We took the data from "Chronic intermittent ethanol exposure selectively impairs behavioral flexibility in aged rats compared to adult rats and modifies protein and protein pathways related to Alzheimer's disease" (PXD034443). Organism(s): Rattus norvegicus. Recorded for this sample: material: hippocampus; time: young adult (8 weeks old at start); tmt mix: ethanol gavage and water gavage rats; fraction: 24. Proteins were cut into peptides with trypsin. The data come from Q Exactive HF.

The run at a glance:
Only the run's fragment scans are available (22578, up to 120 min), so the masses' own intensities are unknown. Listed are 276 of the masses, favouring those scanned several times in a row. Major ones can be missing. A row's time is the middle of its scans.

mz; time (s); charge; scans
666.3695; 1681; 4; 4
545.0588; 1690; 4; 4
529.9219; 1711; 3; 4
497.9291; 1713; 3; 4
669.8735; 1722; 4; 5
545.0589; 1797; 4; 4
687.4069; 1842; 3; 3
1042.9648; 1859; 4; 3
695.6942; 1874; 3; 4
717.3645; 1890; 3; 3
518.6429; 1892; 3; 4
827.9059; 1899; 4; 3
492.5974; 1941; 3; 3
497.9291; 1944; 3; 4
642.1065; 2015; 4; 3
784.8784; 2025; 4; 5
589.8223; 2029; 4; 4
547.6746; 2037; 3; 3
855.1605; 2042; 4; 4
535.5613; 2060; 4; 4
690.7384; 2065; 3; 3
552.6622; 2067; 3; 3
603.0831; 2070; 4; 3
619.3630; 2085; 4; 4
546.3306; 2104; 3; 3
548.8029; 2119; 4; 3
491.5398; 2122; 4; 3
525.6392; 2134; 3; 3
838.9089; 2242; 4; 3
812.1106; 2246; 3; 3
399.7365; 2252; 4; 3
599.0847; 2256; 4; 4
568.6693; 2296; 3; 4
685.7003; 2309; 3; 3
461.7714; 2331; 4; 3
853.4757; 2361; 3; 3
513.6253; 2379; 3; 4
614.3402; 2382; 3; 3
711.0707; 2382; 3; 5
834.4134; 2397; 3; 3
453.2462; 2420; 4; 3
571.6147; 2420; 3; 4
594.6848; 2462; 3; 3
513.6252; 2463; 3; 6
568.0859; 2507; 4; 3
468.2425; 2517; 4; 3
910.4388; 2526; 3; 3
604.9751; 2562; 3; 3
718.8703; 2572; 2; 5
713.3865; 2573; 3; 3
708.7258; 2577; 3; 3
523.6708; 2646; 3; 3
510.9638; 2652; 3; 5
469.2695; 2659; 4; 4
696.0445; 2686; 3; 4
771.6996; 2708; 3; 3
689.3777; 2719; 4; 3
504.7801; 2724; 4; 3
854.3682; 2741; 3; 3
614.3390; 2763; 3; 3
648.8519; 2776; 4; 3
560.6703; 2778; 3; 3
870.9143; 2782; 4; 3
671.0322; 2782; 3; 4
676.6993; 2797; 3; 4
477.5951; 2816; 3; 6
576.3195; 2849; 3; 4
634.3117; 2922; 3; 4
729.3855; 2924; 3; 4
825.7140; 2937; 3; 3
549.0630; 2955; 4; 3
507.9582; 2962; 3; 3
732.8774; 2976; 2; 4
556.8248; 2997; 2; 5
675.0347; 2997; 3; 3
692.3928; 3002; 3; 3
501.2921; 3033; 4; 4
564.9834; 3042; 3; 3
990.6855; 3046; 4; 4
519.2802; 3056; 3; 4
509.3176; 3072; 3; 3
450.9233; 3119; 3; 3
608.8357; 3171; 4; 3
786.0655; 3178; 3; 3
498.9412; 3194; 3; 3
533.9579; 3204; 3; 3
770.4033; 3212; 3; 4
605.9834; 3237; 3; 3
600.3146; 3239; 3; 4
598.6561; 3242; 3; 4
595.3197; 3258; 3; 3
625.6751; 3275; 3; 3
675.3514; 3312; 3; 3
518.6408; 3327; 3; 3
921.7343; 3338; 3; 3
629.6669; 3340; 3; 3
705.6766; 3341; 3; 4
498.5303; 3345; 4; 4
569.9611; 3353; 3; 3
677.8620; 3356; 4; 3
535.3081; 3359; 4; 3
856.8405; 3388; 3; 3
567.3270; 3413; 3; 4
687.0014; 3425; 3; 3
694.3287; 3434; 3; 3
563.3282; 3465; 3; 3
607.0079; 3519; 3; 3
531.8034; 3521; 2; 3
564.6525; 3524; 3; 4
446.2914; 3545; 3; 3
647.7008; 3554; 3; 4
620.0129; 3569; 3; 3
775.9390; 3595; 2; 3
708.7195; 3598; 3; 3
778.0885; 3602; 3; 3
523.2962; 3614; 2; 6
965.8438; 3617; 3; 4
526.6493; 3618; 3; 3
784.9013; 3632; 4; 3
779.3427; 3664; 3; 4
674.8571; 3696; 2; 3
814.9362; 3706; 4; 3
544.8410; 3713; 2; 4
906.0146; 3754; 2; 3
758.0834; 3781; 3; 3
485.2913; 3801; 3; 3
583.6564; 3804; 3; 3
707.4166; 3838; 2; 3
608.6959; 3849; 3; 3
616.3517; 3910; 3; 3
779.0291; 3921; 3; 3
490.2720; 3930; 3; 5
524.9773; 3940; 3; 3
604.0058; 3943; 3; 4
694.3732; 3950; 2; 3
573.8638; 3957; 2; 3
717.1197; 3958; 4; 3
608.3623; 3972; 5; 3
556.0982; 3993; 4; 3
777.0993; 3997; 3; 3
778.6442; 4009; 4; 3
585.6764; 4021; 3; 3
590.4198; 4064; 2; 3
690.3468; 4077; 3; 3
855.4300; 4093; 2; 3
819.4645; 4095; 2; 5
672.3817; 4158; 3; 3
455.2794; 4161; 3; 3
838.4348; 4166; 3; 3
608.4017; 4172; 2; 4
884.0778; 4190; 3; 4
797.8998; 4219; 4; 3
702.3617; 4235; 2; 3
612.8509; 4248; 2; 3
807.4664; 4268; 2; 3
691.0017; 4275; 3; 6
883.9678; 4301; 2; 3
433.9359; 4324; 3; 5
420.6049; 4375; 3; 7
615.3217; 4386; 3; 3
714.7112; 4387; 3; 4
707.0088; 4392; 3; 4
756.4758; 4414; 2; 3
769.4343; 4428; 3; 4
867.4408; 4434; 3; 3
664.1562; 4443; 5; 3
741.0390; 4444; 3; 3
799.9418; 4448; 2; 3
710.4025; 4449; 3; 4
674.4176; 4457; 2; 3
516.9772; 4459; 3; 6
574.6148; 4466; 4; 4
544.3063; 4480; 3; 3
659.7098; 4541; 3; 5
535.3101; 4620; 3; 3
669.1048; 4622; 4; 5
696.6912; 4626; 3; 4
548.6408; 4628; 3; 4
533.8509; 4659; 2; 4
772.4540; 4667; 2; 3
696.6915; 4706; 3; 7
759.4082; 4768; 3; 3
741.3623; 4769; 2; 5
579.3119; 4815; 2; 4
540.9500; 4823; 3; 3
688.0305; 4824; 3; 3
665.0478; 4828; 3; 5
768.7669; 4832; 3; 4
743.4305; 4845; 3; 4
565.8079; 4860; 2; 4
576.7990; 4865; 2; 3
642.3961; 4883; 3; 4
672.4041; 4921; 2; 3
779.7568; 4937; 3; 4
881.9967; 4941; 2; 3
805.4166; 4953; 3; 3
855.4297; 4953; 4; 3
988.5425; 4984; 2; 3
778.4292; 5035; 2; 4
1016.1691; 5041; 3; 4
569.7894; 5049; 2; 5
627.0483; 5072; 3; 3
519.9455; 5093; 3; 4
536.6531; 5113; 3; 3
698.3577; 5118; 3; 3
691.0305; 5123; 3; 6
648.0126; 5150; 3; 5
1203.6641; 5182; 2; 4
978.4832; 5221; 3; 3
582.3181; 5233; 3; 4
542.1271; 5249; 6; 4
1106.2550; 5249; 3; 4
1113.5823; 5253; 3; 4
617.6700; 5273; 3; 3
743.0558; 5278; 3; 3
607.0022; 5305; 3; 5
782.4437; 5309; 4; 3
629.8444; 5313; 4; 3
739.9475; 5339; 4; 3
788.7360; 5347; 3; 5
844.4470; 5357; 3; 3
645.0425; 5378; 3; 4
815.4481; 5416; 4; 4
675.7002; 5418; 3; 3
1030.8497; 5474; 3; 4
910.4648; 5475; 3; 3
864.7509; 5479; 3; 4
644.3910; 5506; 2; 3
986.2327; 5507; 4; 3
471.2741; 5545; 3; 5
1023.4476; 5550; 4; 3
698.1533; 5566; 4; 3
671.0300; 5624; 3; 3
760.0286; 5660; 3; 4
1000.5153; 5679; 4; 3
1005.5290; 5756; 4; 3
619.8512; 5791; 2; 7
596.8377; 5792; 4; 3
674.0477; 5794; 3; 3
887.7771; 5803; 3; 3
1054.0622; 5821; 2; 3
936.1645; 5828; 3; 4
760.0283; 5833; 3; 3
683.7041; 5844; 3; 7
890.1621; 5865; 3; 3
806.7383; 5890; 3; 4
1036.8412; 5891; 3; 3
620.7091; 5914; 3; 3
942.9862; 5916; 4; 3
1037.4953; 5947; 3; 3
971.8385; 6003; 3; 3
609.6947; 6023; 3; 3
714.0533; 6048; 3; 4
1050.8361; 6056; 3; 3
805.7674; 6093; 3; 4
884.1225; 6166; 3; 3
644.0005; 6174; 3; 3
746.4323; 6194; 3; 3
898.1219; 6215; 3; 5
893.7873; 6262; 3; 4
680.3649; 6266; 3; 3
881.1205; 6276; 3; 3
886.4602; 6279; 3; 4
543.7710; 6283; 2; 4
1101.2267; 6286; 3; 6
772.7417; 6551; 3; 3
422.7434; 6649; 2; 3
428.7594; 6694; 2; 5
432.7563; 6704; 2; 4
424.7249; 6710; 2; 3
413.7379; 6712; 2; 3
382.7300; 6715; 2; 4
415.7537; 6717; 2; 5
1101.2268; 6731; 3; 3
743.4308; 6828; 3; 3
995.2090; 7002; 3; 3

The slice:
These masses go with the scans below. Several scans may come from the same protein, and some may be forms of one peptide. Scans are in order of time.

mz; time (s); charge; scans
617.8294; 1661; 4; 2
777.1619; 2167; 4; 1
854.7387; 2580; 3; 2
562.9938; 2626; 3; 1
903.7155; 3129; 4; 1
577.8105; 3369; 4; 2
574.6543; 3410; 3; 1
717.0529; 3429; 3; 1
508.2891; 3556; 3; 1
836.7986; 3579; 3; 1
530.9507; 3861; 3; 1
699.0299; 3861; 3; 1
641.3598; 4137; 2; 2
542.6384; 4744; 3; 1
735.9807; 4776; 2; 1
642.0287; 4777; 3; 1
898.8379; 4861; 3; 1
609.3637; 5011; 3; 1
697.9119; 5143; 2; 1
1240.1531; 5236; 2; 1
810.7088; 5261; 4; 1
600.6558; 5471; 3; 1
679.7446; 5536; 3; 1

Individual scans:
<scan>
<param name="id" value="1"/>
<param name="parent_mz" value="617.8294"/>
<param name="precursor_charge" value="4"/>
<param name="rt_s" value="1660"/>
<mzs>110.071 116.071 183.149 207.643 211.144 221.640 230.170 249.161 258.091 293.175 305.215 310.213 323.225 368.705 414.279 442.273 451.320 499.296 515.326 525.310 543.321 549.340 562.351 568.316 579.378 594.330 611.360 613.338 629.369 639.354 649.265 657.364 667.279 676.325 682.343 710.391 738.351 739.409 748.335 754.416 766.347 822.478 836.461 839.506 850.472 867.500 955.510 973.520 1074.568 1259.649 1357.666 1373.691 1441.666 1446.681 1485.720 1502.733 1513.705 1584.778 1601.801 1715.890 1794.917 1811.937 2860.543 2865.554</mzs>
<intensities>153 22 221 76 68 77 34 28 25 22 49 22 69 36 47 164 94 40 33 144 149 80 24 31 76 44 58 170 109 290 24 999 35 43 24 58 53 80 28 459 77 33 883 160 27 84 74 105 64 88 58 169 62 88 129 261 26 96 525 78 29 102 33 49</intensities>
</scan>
Proposed sequence: (tmtpro)-HTNPIVENGQTHPC(cam)QK(tmtpro) 99%
Identified fragments:
imm. H 110.071
PI-CO internal 183.149
PI internal 211.144
b1 2+ 221.640
PC(cam) internal 258.091
whole tag 305.215
PIV internal 310.213
b4-H2O 2+ 368.705
a1 414.279
b1 442.273
y1 451.320
a2 515.326
b2-H2O 525.310
b2 543.321
y2-NH3 562.351
y2 579.378
a3 629.369
b3-H2O 639.354
b3 657.364
y3 739.409
b4 754.416
y4 836.461
a5 839.506
b5-NH3 850.472
b5 867.500
y5 973.520
y6 1074.568
y8 1259.649
y9 1373.691
y10 1502.733
y11-NH3 1584.778
y11 1601.801
y13-NH3 1794.917
y13 1811.937

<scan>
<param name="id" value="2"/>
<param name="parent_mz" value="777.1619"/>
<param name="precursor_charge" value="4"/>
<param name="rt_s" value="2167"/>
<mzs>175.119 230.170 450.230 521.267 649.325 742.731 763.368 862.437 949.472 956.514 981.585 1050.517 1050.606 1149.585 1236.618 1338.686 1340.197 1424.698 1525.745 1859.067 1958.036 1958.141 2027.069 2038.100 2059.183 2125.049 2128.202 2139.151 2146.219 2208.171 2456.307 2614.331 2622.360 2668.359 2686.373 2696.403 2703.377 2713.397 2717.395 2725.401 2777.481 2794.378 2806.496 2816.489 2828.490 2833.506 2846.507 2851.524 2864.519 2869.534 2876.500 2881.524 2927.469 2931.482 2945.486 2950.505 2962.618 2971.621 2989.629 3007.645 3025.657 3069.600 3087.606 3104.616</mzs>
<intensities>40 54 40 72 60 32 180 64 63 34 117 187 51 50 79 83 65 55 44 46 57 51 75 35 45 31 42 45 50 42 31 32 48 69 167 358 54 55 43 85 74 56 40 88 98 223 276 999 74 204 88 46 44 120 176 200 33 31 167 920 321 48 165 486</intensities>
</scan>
Proposed sequence: (tmtpro)-K(tmtpro)EDS(ph)K(tmtpro)TSTSVTSVNQASTSR 98%
Identified fragments:
y1 175.119
y4 450.230
y5 521.267
y6 649.325
y7 763.368
y8 862.437
y9 949.472
b3 981.585
y10 1050.517
b4-H3PO4 1050.606
y11 1149.585
y12 1236.618
y14 1424.698
y15 1525.745
b9-H3PO4 1859.067
y16 1958.036
b10-H3PO4 1958.141
y17-H3PO4 2027.069
b10-H2O 2038.100
b11-H3PO4 2059.183
y17 2125.049
b11-H2O 2139.151
b12-H3PO4 2146.219
b17-H2O 2725.401

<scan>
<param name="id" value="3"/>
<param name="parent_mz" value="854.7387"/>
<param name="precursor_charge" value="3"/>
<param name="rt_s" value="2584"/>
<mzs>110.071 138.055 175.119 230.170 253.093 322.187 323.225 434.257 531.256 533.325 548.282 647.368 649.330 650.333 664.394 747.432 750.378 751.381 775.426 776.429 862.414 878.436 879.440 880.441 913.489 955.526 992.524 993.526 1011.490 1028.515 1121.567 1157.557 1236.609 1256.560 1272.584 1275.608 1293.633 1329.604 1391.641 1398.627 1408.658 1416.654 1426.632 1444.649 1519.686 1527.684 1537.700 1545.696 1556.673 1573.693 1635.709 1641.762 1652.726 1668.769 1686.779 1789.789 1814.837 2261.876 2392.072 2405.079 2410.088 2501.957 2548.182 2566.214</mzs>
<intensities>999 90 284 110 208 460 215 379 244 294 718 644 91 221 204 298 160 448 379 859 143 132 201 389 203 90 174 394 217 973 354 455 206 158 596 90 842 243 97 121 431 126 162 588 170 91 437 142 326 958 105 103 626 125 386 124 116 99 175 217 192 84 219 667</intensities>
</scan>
Proposed sequence: (tmtpro)-EVNQHDEDGNELQTTPEFR 99%
Identified fragments:
imm. H 110.071
y1 175.119
y2 322.187
b1 434.257
y4-NH3 531.256
b2 533.325
y4 548.282
b3 647.368
y5 649.330
a4 747.432
y6 750.378
b4 775.426
y7 878.436

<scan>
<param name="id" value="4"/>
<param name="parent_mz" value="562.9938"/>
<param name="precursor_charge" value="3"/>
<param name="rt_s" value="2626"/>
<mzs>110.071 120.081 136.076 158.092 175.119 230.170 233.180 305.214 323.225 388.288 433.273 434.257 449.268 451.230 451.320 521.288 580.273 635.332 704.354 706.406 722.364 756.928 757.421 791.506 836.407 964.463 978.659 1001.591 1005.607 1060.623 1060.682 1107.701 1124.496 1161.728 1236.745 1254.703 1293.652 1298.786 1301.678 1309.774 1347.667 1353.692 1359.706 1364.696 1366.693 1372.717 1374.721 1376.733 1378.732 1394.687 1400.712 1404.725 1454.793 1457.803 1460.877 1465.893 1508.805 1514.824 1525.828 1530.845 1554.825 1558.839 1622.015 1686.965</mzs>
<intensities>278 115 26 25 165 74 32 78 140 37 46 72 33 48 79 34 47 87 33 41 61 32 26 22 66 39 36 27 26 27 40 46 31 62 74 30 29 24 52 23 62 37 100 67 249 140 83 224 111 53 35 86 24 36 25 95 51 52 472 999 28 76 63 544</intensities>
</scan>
Proposed sequence: (tmtpro)-QLK(tmtpro)EEFER 90%
Identified fragments:
imm. F 120.081
y1-NH3 158.092
y1 175.119
whole tag 305.214
b1 433.273
y3 451.230
y4 580.273
b7 2+ 756.928
b3 978.659
b4 1107.701
b5 1236.745
y7 1254.703
prec 1686.965

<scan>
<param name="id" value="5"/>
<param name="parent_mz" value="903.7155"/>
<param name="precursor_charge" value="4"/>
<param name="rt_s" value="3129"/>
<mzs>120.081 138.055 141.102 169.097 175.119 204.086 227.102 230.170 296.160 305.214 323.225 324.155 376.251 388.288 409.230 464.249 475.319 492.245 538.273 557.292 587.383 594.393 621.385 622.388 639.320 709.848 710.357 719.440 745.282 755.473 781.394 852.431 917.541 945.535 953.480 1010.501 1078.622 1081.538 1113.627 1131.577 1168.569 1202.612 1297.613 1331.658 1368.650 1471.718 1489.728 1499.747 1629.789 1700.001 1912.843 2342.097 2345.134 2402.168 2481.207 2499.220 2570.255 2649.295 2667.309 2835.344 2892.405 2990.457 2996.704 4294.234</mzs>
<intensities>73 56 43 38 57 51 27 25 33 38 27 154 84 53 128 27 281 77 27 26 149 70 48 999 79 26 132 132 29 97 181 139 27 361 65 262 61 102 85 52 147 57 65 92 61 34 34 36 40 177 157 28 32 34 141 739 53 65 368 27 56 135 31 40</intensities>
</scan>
Proposed sequence: (tmtpro)-AVFPPEPAPGK(tmtpro)PGC(cam)TEAESAGTAAATEPHR 99%
Identified fragments:
imm. F 120.081
PA-CO internal 141.102
PA internal 169.097
y1 175.119
PE internal 227.102
whole tag 305.214
PPE internal 324.155
b1 376.251
y3 409.230
b2 475.319
PPEPA internal 492.245
y4 538.273
PGK(tmtpro) internal 587.383
a3 594.393
b3 622.388
y5 639.320
y6 710.357
b4 719.440
PAPGK(tmtpro) internal 755.473
y7 781.394
y8 852.431
a6 917.541
b6 945.535
y9 953.480
y10 1010.501
y11 1081.538
b8 1113.627
y12 1168.569
y13 1297.613
y14 1368.650
b11 1700.001
y19 1912.843
y20 2345.134
y21 2402.168
y22-H2O 2481.207
y22 2499.220
y23 2570.255
y24-H2O 2649.295
y24 2667.309
y27 2990.457

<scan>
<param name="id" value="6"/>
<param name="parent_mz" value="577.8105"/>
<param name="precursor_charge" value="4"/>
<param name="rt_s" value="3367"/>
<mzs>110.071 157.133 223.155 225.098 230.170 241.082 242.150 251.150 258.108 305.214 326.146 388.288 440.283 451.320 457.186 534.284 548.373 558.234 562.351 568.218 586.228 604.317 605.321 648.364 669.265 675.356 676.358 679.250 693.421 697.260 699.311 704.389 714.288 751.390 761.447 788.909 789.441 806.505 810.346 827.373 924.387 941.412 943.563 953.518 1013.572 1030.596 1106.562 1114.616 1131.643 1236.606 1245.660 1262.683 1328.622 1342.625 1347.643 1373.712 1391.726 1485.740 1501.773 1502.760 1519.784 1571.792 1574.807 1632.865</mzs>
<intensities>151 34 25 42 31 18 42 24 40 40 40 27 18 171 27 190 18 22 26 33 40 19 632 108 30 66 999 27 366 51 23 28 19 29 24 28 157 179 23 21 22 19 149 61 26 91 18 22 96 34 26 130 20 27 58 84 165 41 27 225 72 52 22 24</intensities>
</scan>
Proposed sequence: (tmtpro)-GDGAALQEMTSHINQK(tmtpro) 99%
Identified fragments:
imm. H 110.071
HI-CO internal 223.155
SH internal 225.098
LQ internal 242.150
HI internal 251.150
QE internal 258.108
whole tag 305.214
TSH internal 326.146
y1 451.320
MTSH internal 457.186
b3 534.284
y2-NH3 562.351
b4 605.321
a5 648.364
b5 676.358
y3 693.421
y10-H2O 2+ 751.390
a6 761.447
b6 789.441
y4 806.505
y5 943.563
y6-NH3 1013.572
y6 1030.596
y7-NH3 1114.616
y7 1131.643
y8-NH3 1245.660
y8 1262.683
b11-H2O 1347.643
y9-H2O 1373.712
y9 1391.726
y10-H2O 1501.773
y10-NH3 1502.760
y10 1519.784
y11 1632.865

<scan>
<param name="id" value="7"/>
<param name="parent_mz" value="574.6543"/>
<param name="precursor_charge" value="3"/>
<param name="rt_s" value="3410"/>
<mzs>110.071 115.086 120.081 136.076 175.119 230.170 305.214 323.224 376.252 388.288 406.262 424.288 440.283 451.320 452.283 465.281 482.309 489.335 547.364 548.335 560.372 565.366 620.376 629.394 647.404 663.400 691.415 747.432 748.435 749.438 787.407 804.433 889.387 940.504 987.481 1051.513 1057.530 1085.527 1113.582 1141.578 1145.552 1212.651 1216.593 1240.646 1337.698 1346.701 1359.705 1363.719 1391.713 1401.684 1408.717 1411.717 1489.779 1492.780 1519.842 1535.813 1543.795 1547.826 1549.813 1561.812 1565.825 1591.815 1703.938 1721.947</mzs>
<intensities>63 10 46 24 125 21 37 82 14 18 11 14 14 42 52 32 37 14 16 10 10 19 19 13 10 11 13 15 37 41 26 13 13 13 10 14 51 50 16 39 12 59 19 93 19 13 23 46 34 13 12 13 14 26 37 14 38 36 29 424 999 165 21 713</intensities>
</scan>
Proposed sequence: (tmtpro)-AIASAAEGGSVPPIR, carrying a sodium ion in place of a proton (+21.982 Da) at an undetermined site 40%
Identified fragments:
y1 175.119
whole tag 305.214
b1 376.252
y4-NH3 465.281
y4 482.309
b2 489.335
b3 560.372
b4-H2O 629.394
b4 647.404
b7 940.504
y10-NH3 987.481
y11-H2O 1057.530
a10 1113.582
b10 1141.578
y12-NH3 1145.552
a11 1212.651
y13-NH3 1216.593
b11 1240.646
b12 1337.698
y14 1346.701
a14 1519.842
b14 1547.826
prec 1721.947

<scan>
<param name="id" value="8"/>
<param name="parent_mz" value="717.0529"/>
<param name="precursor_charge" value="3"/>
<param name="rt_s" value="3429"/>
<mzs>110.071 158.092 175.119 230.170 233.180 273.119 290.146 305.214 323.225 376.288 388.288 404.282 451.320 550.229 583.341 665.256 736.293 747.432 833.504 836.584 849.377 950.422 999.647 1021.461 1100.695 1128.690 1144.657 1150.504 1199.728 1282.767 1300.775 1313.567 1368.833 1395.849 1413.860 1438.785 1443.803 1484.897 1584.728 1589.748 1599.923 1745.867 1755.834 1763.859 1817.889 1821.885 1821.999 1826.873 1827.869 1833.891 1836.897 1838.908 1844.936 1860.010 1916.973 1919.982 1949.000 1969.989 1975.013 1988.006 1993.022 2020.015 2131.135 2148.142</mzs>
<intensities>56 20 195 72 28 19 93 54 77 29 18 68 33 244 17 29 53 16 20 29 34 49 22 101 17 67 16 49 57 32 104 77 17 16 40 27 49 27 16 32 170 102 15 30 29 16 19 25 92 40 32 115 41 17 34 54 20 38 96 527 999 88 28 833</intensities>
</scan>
Proposed sequence: (tmtpro)-VK(tmtpro)YEATIADMEDR 99%
Identified fragments:
y1-NH3 158.092
y1 175.119
y2-NH3 273.119
y2 290.146
whole tag 305.214
a1 376.288
b1 404.282
y4 550.229
y5 665.256
y6 736.293
b2 836.584
y7 849.377
y8 950.422
b3 999.647
y9 1021.461
a4 1100.695
b4 1128.690
y10 1150.504
b5 1199.728
b6-H2O 1282.767
b6 1300.775
y11 1313.567
b7-H2O 1395.849
b7 1413.860
b8 1484.897
b9 1599.923
y12 1745.867
b11 1860.010

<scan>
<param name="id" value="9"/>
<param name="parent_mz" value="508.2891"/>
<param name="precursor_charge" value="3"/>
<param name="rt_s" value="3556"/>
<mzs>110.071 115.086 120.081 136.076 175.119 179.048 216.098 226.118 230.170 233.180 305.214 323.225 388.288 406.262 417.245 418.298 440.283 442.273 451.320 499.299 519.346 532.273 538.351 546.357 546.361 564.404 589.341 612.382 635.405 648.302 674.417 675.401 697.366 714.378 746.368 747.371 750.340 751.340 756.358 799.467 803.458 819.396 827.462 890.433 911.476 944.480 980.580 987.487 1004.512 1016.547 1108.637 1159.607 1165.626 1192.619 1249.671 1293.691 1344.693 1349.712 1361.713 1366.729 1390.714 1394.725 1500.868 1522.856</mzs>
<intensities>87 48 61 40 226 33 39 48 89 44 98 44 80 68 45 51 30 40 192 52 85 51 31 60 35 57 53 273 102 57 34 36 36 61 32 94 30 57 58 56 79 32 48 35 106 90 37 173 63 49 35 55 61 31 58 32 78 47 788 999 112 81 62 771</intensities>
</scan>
Proposed sequence: (tmtpro)-TIPASDLPQVR and a sodium ion in place of a proton (+21.982 Da), position not fixed by the fragments 90%
Identified fragments:
y1 175.119
whole tag 305.214
b1 406.262
y4 499.299
b2 519.346
y5 612.382
y7-NH3 819.396
y8-NH3 890.433
b6 911.476
y9-NH3 987.487
y9 1004.512
b9 1249.671
prec 1522.856

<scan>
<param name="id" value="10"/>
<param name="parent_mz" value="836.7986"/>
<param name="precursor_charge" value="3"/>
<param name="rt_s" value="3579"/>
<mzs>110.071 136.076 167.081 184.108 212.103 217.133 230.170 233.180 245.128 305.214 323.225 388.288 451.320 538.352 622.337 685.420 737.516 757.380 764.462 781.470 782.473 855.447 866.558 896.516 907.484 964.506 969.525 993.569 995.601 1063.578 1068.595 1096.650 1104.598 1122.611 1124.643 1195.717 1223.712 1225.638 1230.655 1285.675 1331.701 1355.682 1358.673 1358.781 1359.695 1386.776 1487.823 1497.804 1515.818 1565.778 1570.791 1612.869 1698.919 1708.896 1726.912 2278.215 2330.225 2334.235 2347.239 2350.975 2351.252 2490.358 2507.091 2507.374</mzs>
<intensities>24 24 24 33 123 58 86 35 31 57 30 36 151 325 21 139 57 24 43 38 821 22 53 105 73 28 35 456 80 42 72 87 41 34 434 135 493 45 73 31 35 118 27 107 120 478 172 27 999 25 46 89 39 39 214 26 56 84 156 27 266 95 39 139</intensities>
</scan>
Proposed sequence: (tmtpro)-K(tmtpro)EEEVYEPNPFSK(tmtpro) 99%
Identified fragments:
imm. Y 136.076
PN-CO internal 184.108
PN internal 212.103
PF-CO internal 217.133
PF internal 245.128
whole tag 305.214
y1 451.320
y2 538.352
y3 685.420
b1 737.516
y4-H2O 764.462
y4 782.473
b9-NH3 2+ 855.447
b2 866.558
y5 896.516
y6 993.569
b3 995.601
a4 1096.650
y7-H2O 1104.598
y7 1122.611
b4 1124.643
a5 1195.717
b5 1223.712
y8 1285.675
a6 1358.781
b6 1386.776
a7 1487.823
b7-H2O 1497.804
b7 1515.818
b8 1612.869
a9 1698.919
b9-H2O 1708.896
b9 1726.912

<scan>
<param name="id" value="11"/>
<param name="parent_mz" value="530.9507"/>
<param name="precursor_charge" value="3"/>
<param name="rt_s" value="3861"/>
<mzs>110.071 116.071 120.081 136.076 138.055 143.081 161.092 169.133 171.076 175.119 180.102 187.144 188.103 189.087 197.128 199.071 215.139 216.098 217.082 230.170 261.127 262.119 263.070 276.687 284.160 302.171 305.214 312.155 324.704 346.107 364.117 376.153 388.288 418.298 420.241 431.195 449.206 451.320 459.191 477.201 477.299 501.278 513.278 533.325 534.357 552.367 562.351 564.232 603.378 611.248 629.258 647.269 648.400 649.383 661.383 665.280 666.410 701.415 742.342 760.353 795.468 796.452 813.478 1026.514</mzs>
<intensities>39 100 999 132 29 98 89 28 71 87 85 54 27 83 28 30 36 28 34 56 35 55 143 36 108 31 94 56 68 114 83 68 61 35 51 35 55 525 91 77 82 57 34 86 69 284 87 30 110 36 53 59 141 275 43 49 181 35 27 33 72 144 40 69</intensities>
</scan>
Proposed sequence: STLM(ox)DTLFNTK(tmtpro) 99%
Identified fragments:
imm. F 120.081
a2 161.092
b2-H2O 171.076
TL-CO internal 187.144
NT-CO internal 188.103
b2 189.087
TL-H2O internal 197.128
DT-H2O internal 199.071
TL internal 215.139
NT internal 216.098
DT internal 217.082
LM(ox) internal 261.127
FN internal 262.119
M(ox)D internal 263.070
y2 2+ 276.687
b3-H2O 284.160
b3 302.171
whole tag 305.214
y3-H2O 2+ 324.704
M(ox)DT-H2O internal 346.107
M(ox)DT internal 364.117
LM(ox)D internal 376.153
b4-H2O 431.195
b4 449.206
y1 451.320
TLM(ox)D internal 477.201
y2-H2O 534.357
y2 552.367
b5 564.232
b6-H2O 647.269
y3-H2O 648.400
y3-NH3 649.383
b6 665.280
y3 666.410
b7-H2O 760.353
y4-H2O 795.468
y4-NH3 796.452
y4 813.478

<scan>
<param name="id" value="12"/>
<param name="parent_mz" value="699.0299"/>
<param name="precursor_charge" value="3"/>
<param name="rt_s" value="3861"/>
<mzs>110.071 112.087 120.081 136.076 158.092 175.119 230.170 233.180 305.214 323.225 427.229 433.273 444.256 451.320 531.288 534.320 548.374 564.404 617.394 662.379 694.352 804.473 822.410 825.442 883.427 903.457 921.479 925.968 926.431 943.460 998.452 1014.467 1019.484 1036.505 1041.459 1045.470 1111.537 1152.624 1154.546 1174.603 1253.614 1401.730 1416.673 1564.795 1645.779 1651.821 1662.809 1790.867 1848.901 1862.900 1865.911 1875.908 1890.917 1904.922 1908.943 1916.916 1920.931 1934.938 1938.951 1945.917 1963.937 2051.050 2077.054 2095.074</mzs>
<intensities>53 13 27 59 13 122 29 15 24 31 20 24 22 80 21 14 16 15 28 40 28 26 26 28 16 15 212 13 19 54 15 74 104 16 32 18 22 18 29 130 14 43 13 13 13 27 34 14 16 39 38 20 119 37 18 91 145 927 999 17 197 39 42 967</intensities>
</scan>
Proposed sequence: (tmtpro)-QTQYVLDVQYSPTAR + a sodium ion in place of a proton (+21.982 Da) (site open) 90%
Identified fragments:
imm. R-NH3 112.087
imm. Y 136.076
y1-NH3 158.092
y1 175.119
whole tag 305.214
y4-NH3 427.229
b1 433.273
y4 444.256
y5 531.288
b2 534.320
b3 662.379
y6 694.352
y7 822.410
b4 825.442
y8 921.479
y9-NH3 1041.459
y10-NH3 1154.546
b7 1174.603
y11-NH3 1253.614
b9 1401.730
y12-NH3 1416.673
b10 1564.795
y14-NH3 1645.779
b11 1651.821
y14 1662.809
prec 2095.074

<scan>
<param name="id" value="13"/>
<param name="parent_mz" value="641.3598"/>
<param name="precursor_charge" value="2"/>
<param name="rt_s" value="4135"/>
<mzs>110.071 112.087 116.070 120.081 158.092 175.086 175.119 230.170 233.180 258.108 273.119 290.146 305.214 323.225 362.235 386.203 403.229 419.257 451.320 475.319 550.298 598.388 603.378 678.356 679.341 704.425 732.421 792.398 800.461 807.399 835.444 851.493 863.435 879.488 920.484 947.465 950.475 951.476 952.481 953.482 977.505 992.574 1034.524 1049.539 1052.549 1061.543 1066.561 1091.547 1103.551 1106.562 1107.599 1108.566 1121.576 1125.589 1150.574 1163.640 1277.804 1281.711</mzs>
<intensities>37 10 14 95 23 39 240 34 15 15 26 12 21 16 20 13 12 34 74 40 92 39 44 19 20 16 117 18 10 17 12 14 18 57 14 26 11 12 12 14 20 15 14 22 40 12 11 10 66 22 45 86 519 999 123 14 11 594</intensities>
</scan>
Proposed sequence: (tmtpro)-GLQEFLDR 99%
Identified fragments:
imm. R-NH3 112.087
imm. F 120.081
y1-NH3 158.092
y1 175.119
y2-NH3 273.119
y2 290.146
whole tag 305.214
b1 362.235
y3-NH3 386.203
y3 403.229
b2 475.319
y4 550.298
b3 603.378
y5 679.341
a4 704.425
b4 732.421
y6 807.399
a5 851.493
b5 879.488
y7 920.484
b6 992.574
b7 1107.599
prec 1281.711

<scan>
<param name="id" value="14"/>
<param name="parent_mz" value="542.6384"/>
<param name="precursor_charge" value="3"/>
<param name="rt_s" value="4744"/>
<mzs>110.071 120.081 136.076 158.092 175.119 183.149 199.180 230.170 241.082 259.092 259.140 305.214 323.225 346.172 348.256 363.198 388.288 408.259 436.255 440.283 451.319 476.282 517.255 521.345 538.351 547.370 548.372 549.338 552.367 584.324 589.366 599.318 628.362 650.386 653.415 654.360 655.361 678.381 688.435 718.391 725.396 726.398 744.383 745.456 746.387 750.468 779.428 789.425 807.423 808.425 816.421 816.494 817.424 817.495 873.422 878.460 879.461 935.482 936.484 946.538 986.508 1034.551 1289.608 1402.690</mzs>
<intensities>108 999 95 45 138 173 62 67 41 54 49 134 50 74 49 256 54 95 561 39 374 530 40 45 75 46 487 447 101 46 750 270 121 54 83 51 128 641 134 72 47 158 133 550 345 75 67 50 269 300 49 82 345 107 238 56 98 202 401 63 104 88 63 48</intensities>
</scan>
Proposed sequence: (tmtpro)-MYFAFNPK(tmtpro) 98%
Identified fragments:
imm. F 120.081
imm. Y 136.076
whole tag 305.214
a1 408.259
b1 436.255
y1 451.319
y2 548.372
b2 599.318
a3 718.391
b3 746.387
a4 789.425
b4 817.424

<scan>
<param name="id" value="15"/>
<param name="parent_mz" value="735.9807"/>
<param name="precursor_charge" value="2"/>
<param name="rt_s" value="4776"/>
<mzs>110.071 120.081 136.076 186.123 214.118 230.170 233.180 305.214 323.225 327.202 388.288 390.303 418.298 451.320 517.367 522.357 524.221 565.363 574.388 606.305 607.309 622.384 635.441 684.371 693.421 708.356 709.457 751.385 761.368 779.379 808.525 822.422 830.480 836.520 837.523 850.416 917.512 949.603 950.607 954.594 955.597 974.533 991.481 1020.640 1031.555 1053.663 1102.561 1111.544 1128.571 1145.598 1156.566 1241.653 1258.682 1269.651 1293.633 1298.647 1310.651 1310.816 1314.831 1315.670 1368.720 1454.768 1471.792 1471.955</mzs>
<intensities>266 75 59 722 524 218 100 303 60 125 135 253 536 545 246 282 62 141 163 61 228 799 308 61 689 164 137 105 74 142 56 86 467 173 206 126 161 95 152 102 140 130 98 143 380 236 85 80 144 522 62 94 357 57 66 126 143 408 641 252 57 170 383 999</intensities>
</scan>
Proposed sequence: (tmtpro)-IVGYVLAK(tmtpro) 99%
Identified fragments:
imm. Y 136.076
whole tag 305.214
a1 390.303
b1 418.298
y1 451.320
b2 517.367
y2 522.357
b3 574.388
y3 635.441
a5 808.525
b5 836.520
b6 949.603
y6 954.594
b7 1020.640
y7 1053.663

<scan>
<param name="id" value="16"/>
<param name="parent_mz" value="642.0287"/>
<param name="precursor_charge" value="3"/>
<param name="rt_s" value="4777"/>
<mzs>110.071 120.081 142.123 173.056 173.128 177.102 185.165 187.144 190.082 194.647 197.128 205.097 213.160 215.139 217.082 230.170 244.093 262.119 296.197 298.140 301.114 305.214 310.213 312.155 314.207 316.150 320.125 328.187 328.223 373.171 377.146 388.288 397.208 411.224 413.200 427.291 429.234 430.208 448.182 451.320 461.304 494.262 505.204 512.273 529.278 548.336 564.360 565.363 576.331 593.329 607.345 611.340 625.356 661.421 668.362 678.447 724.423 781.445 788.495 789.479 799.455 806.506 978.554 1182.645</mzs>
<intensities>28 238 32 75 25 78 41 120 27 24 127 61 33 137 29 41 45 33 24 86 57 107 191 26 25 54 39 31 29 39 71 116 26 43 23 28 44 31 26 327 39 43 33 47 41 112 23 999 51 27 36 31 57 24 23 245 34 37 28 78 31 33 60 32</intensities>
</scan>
Proposed sequence: LTIVDTVGFGDQINK(tmtpro) 99%
Identified fragments:
imm. F 120.081
GD internal 173.056
GF-CO internal 177.102
IV-CO internal 185.165
a2 187.144
b2-H2O 197.128
GF internal 205.097
IV internal 213.160
b2 215.139
DT internal 217.082
DQ internal 244.093
GFG internal 262.119
TIV-H2O internal 296.197
VDT-H2O internal 298.140
GDQ internal 301.114
whole tag 305.214
b3-H2O 310.213
TIV internal 314.207
VDT internal 316.150
FGD internal 320.125
IVD internal 328.187
b3 328.223
DTVG internal 373.171
GFGD internal 377.146
b4 427.291
TIVD internal 429.234
FGDQ internal 448.182
y1 451.320
y2-NH3 548.336
y2 565.363
b6-H2O 625.356
y3-NH3 661.421
y3 678.447
b7-H2O 724.423
b8-H2O 781.445
y4-H2O 788.495
y4-NH3 789.479
b8 799.455
y4 806.506
y6 978.554
y8 1182.645

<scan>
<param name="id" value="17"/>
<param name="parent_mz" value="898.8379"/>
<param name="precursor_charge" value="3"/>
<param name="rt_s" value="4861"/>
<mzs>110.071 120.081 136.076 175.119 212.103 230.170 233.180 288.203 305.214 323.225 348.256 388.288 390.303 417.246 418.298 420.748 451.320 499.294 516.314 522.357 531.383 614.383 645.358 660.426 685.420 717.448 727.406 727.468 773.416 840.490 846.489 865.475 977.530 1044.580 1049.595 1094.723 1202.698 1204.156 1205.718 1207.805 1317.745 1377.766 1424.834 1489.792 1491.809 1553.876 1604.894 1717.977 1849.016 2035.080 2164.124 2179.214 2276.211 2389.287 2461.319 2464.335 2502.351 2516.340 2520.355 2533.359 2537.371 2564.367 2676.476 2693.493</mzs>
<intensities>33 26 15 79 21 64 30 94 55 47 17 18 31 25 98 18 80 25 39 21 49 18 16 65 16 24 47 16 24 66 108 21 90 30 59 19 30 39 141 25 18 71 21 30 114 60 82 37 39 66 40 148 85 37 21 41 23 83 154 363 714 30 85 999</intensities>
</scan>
Proposed sequence: (tmtpro)-LLEGEMLLNGDK(tmtpro)QEVEIR 99%
Identified fragments:
y1 175.119
y2 288.203
whole tag 305.214
a1 390.303
y3 417.246
b1 418.298
y4 516.314
b2 531.383
y5 645.358
b3 660.426
b4 717.448
y6 773.416
b5 846.489
b6 977.530
b16 2+ 1204.156
y7 1205.718
b9 1317.745
y9 1377.766
b11 1489.792
y10 1491.809
y11 1604.894
y12 1717.977
y13 1849.016
y15 2035.080
y16 2164.124
b16-H2O 2389.287

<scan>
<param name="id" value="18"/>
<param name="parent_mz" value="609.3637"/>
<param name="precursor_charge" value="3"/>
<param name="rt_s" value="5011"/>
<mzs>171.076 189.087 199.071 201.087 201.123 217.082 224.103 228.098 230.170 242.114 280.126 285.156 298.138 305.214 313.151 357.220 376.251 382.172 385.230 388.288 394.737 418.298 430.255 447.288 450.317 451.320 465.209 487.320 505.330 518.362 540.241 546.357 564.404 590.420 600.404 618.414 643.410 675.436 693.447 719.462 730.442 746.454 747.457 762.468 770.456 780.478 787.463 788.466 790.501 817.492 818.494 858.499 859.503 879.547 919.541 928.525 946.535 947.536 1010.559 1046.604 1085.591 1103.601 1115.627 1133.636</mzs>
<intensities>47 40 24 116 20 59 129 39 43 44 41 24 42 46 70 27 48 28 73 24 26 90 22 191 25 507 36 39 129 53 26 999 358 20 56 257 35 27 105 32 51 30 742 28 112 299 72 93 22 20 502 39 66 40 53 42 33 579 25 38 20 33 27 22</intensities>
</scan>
Proposed sequence: (tmtpro)-LSLEAEVSELK(tmtpro) 99%
Identified fragments:
SE-CO internal 189.087
SE-H2O internal 199.071
EA internal 201.087
SL internal 201.123
SE internal 217.082
whole tag 305.214
b1 418.298
y1 451.320
b2-H2O 487.320
b2 505.330
y2 564.404
a3 590.420
b3-H2O 600.404
b3 618.414
y3-H2O 675.436
y3 693.447
a4 719.462
b4 747.457
y4-H2O 762.468
y4 780.478
a5 790.501
b5 818.494
y5 879.547
a6 919.541
b6 947.536
b7 1046.604
b8-H2O 1115.627
b8 1133.636

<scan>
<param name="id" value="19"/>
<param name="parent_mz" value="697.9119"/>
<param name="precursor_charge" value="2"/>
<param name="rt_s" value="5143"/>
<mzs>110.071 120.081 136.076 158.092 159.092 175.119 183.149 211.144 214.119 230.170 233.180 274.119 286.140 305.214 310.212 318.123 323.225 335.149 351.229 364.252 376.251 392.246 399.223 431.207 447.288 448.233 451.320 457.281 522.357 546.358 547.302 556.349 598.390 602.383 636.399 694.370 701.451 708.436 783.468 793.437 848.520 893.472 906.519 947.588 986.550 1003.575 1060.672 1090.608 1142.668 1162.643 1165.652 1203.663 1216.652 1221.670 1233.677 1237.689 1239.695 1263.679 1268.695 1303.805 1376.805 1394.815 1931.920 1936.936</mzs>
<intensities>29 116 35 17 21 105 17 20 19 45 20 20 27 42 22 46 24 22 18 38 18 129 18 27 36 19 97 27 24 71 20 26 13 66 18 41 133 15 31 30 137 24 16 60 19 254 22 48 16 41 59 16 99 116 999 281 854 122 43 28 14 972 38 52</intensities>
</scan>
Proposed sequence: (tmtpro)-SPLVFVLC(cam)R 99%
Identified fragments:
imm. F 120.081
y1-NH3 158.092
y1 175.119
whole tag 305.214
PLV internal 310.212
y2-NH3 318.123
y2 335.149
a1 364.252
b1 392.246
y3-NH3 431.207
y3 448.233
PLVF internal 457.281
y4 547.302
PLVFV internal 556.349
b3 602.383
y5 694.370
b4 701.451
y6 793.437
b5 848.520
y7 906.519
b6 947.588
y8-NH3 986.550
y8 1003.575
b7 1060.672
prec 1394.815

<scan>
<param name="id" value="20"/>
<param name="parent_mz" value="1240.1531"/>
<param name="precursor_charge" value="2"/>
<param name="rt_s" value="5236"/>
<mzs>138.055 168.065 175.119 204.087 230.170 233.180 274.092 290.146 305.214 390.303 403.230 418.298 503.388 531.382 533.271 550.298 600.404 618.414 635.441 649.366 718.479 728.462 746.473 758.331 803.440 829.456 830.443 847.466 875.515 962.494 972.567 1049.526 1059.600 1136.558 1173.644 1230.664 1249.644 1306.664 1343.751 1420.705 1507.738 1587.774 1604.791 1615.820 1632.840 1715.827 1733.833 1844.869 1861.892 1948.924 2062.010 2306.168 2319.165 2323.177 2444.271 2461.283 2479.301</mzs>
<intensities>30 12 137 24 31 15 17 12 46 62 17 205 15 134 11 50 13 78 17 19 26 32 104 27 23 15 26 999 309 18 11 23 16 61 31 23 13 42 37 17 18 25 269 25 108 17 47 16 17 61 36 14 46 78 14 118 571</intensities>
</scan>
Proposed sequence: (tmtpro)-LLSQEPSNGISSDPTVFLDR 99%
Identified fragments:
y1 175.119
y2 290.146
whole tag 305.214
a1 390.303
y3 403.230
b1 418.298
a2 503.388
b2 531.382
y4-NH3 533.271
y4 550.298
b3-H2O 600.404
b3 618.414
y5 649.366
a4 718.479
b4-H2O 728.462
b4 746.473
y7-H2O 829.456
y7-NH3 830.443
y7 847.466
b5 875.515
y8 962.494
b6 972.567
y9 1049.526
b7 1059.600
y10 1136.558
b8 1173.644
b9 1230.664
y11 1249.644
y12 1306.664
b10 1343.751
y13 1420.705
y14 1507.738
y15-NH3 1587.774
y15 1604.791
b13-NH3 1615.820
b13 1632.840
y16-H2O 1715.827
y16 1733.833
y17-NH3 1844.869
y17 1861.892
y18 1948.924
y19 2062.010
prec 2479.301

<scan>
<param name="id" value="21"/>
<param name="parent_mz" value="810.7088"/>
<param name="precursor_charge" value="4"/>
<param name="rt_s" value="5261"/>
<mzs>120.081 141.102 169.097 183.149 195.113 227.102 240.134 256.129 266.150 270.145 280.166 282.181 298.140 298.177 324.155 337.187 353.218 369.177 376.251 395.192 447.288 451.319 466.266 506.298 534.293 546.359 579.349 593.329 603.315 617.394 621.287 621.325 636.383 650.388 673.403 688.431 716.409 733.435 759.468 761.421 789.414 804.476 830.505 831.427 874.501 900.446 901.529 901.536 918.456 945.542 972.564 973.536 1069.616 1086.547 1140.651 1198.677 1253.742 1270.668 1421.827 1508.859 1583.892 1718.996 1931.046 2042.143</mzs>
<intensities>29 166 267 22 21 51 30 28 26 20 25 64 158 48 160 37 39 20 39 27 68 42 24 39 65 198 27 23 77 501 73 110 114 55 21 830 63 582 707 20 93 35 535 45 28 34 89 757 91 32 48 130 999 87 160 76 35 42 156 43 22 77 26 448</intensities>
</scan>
Proposed sequence: (tmtpro)-AAVAAAAAPAEPPEPLSPALAPAPAPPGPLPR 99%
Identified fragments:
AP-CO internal 141.102
AP internal 169.097
PP internal 195.113
EP internal 227.102
AAP internal 240.134
SPA internal 256.129
PAP internal 266.150
PLS-H2O internal 280.166
PAL internal 282.181
PAE internal 298.140
PLS internal 298.177
EPP internal 324.155
APAP internal 337.187
PALA internal 353.218
APAE internal 369.177
b1 376.251
PAEP internal 395.192
b2 447.288
PLSPA internal 466.266
PPEPL internal 534.293
b3 546.359
PLSPAL internal 579.349
b4 617.394
PAEPPE internal 621.287
PPEPLS internal 621.325
y6 636.383
b5 688.431
y7-NH3 716.409
y7 733.435
b6 759.468
y8 804.476
b7 830.505
y9 901.529
b8 901.536
y10 972.564
y12 1140.651
b11 1198.677
y13 1253.742
y15 1421.827
y16 1508.859
y18 1718.996
y21 2042.143

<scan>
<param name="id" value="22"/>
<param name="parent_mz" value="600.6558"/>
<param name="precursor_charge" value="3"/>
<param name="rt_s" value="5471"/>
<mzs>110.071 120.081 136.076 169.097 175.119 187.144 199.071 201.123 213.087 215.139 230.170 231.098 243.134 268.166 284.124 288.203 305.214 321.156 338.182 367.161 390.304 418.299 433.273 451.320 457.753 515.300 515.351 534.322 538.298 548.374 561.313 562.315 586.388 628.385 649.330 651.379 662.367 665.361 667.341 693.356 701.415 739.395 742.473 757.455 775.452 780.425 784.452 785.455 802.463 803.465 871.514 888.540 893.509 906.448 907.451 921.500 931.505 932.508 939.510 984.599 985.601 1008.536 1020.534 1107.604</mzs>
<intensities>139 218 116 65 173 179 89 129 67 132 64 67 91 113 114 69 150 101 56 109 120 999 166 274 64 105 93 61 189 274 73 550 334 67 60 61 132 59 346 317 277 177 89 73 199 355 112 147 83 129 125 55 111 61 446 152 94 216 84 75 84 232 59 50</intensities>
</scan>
Proposed sequence: (tmtpro)-QEMVDIIETVYR 99%
Identified fragments:
imm. Y 136.076
y1 175.119
whole tag 305.214
y2-NH3 321.156
y2 338.182
b1 433.273
a2 534.322
y4 538.298
b2 562.315
y5-H2O 649.330
a3 665.361
y5 667.341
b3 693.356
y6 780.425
y7 893.509
b5 907.451
y8 1008.536
b6 1020.534
y9 1107.604

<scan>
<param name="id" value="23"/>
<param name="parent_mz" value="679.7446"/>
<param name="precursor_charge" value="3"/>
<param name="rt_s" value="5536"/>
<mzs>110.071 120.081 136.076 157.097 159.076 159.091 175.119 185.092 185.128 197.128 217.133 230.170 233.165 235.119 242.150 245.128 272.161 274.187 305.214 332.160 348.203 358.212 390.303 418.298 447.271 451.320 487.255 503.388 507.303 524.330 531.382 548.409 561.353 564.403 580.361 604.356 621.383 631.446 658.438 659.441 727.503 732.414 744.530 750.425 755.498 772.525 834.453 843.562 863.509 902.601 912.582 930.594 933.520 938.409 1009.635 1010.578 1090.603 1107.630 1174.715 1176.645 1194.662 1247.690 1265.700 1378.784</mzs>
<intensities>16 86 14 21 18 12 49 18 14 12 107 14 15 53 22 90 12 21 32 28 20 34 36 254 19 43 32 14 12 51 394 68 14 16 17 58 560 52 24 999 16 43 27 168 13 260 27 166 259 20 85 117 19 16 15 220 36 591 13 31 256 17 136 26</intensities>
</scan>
Proposed sequence: (tmtpro)-LLQIASPFLEPHLVR 99%
Identified fragments:
imm. H 110.071
imm. F 120.081
SP-CO internal 157.097
AS internal 159.076
y1 175.119
SP internal 185.092
IA internal 185.128
PF-CO internal 217.133
PH internal 235.119
LQ internal 242.150
PF internal 245.128
IAS internal 272.161
y2 274.187
whole tag 305.214
SPF internal 332.160
PHL internal 348.203
PFL internal 358.212
a1 390.303
b1 418.298
PHLV internal 447.271
PFLE internal 487.255
a2 503.388
y4-NH3 507.303
y4 524.330
b2 531.382
y5-NH3 604.356
y5 621.383
a3 631.446
b3 659.441
y6-H2O 732.414
a4 744.530
y6 750.425
b4-NH3 755.498
b4 772.525
b5 843.562
y7 863.509
a6 902.601
b6-H2O 912.582
b6 930.594
b7-H2O 1009.635
y8 1010.578
y9-NH3 1090.603
y9 1107.630
b8 1174.715
y10-H2O 1176.645
y10 1194.662
y11-H2O 1247.690
y11 1265.700
y12 1378.784

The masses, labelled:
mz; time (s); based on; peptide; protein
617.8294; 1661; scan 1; (tmtpro)-HTNPIVENGQTHPC(cam)QK(tmtpro); Tnpo3
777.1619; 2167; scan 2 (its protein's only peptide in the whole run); (tmtpro)-K(tmtpro)EDS(ph)K(tmtpro)TSTSVTSVNQASTSR; Gabbr2 (rests on one peptide)
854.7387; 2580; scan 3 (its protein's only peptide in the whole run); (tmtpro)-EVNQHDEDGNELQTTPEFR; Custos (rests on one peptide)
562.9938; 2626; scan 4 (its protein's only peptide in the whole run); (tmtpro)-QLK(tmtpro)EEFER; Gcc1 (rests on one peptide)
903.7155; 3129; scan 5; (tmtpro)-AVFPPEPAPGK(tmtpro)PGC(cam)TEAESAGTAAATEPHR; C9h2orf72
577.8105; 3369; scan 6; (tmtpro)-GDGAALQEMTSHINQK(tmtpro); Tsr2
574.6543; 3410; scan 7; (tmtpro)-AIASAAEGGSVPPIR with a sodium ion in place of a proton (+21.982 Da); the site is not settled (only a guess); Aifm1, if the peptide is right
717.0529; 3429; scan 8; (tmtpro)-VK(tmtpro)YEATIADMEDR; Myh14
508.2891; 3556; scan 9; (tmtpro)-TIPASDLPQVR, carrying a sodium ion in place of a proton (+21.982 Da) at an undetermined site; Myo1d
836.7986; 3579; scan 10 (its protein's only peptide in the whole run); (tmtpro)-K(tmtpro)EEEVYEPNPFSK(tmtpro); Mlip (rests on one peptide)
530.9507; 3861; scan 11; STLM(ox)DTLFNTK(tmtpro); Septin11
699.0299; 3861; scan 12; (tmtpro)-QTQYVLDVQYSPTAR, carrying a sodium ion in place of a proton (+21.982 Da) at an undetermined site; Cadm4
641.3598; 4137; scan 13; (tmtpro)-GLQEFLDR; Nup155
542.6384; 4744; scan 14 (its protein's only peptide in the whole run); (tmtpro)-MYFAFNPK(tmtpro); Igf1r (rests on one peptide)
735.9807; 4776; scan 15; (tmtpro)-IVGYVLAK(tmtpro); Txnl4a
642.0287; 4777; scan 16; LTIVDTVGFGDQINK(tmtpro); Septin11
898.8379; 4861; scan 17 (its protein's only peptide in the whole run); (tmtpro)-LLEGEMLLNGDK(tmtpro)QEVEIR; Qng1 (rests on one peptide)
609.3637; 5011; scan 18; (tmtpro)-LSLEAEVSELK(tmtpro); Myh14
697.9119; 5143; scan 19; (tmtpro)-SPLVFVLC(cam)R; C9h2orf72
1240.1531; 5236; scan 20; (tmtpro)-LLSQEPSNGISSDPTVFLDR; Tnpo3
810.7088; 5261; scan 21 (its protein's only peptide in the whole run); (tmtpro)-AAVAAAAAPAEPPEPLSPALAPAPAPPGPLPR; Shank3 (rests on one peptide)
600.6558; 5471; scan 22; (tmtpro)-QEMVDIIETVYR; Txnl4a
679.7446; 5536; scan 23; (tmtpro)-LLQIASPFLEPHLVR; Nup155

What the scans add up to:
- Scans 1 and 20: 2 peptides of Transportin 3 (Tnpo3, D4AAM0). These scans cover residues 595-614 and 621-636 of its 923 residues.
- Scans 5 and 19: 2 peptides of Similar to human chromosome 2 open reading frame 72 (C9h2orf72, D4A6R4). These scans cover residues 55-84 and 96-104 of its 286 residues.
- Scans 8 and 18: 2 peptides of Myosin heavy chain 14 (Myh14, A0A8I6A9A3). These scans cover residues 1092-1104 and 1289-1299 of its 2041 residues.
- Scans 11 and 16: 2 peptides of Septin-11 (Septin11, B3GNI6). These scans cover residues 55-65 and 96-110 of its 431 residues.
- Scans 13 and 23: 2 peptides of Nuclear pore complex protein Nup155 (Nup155, P37199). These scans cover residues 715-722 and 1051-1065 of its 1390 residues.
- Scans 15 and 22: 2 peptides of N-terminal amino-acid N(alpha)-acetyltransferase NatA (Txnl4a, A0ABK0LCJ6). These scans cover residues 52-59 and 188-199 of its 220 residues.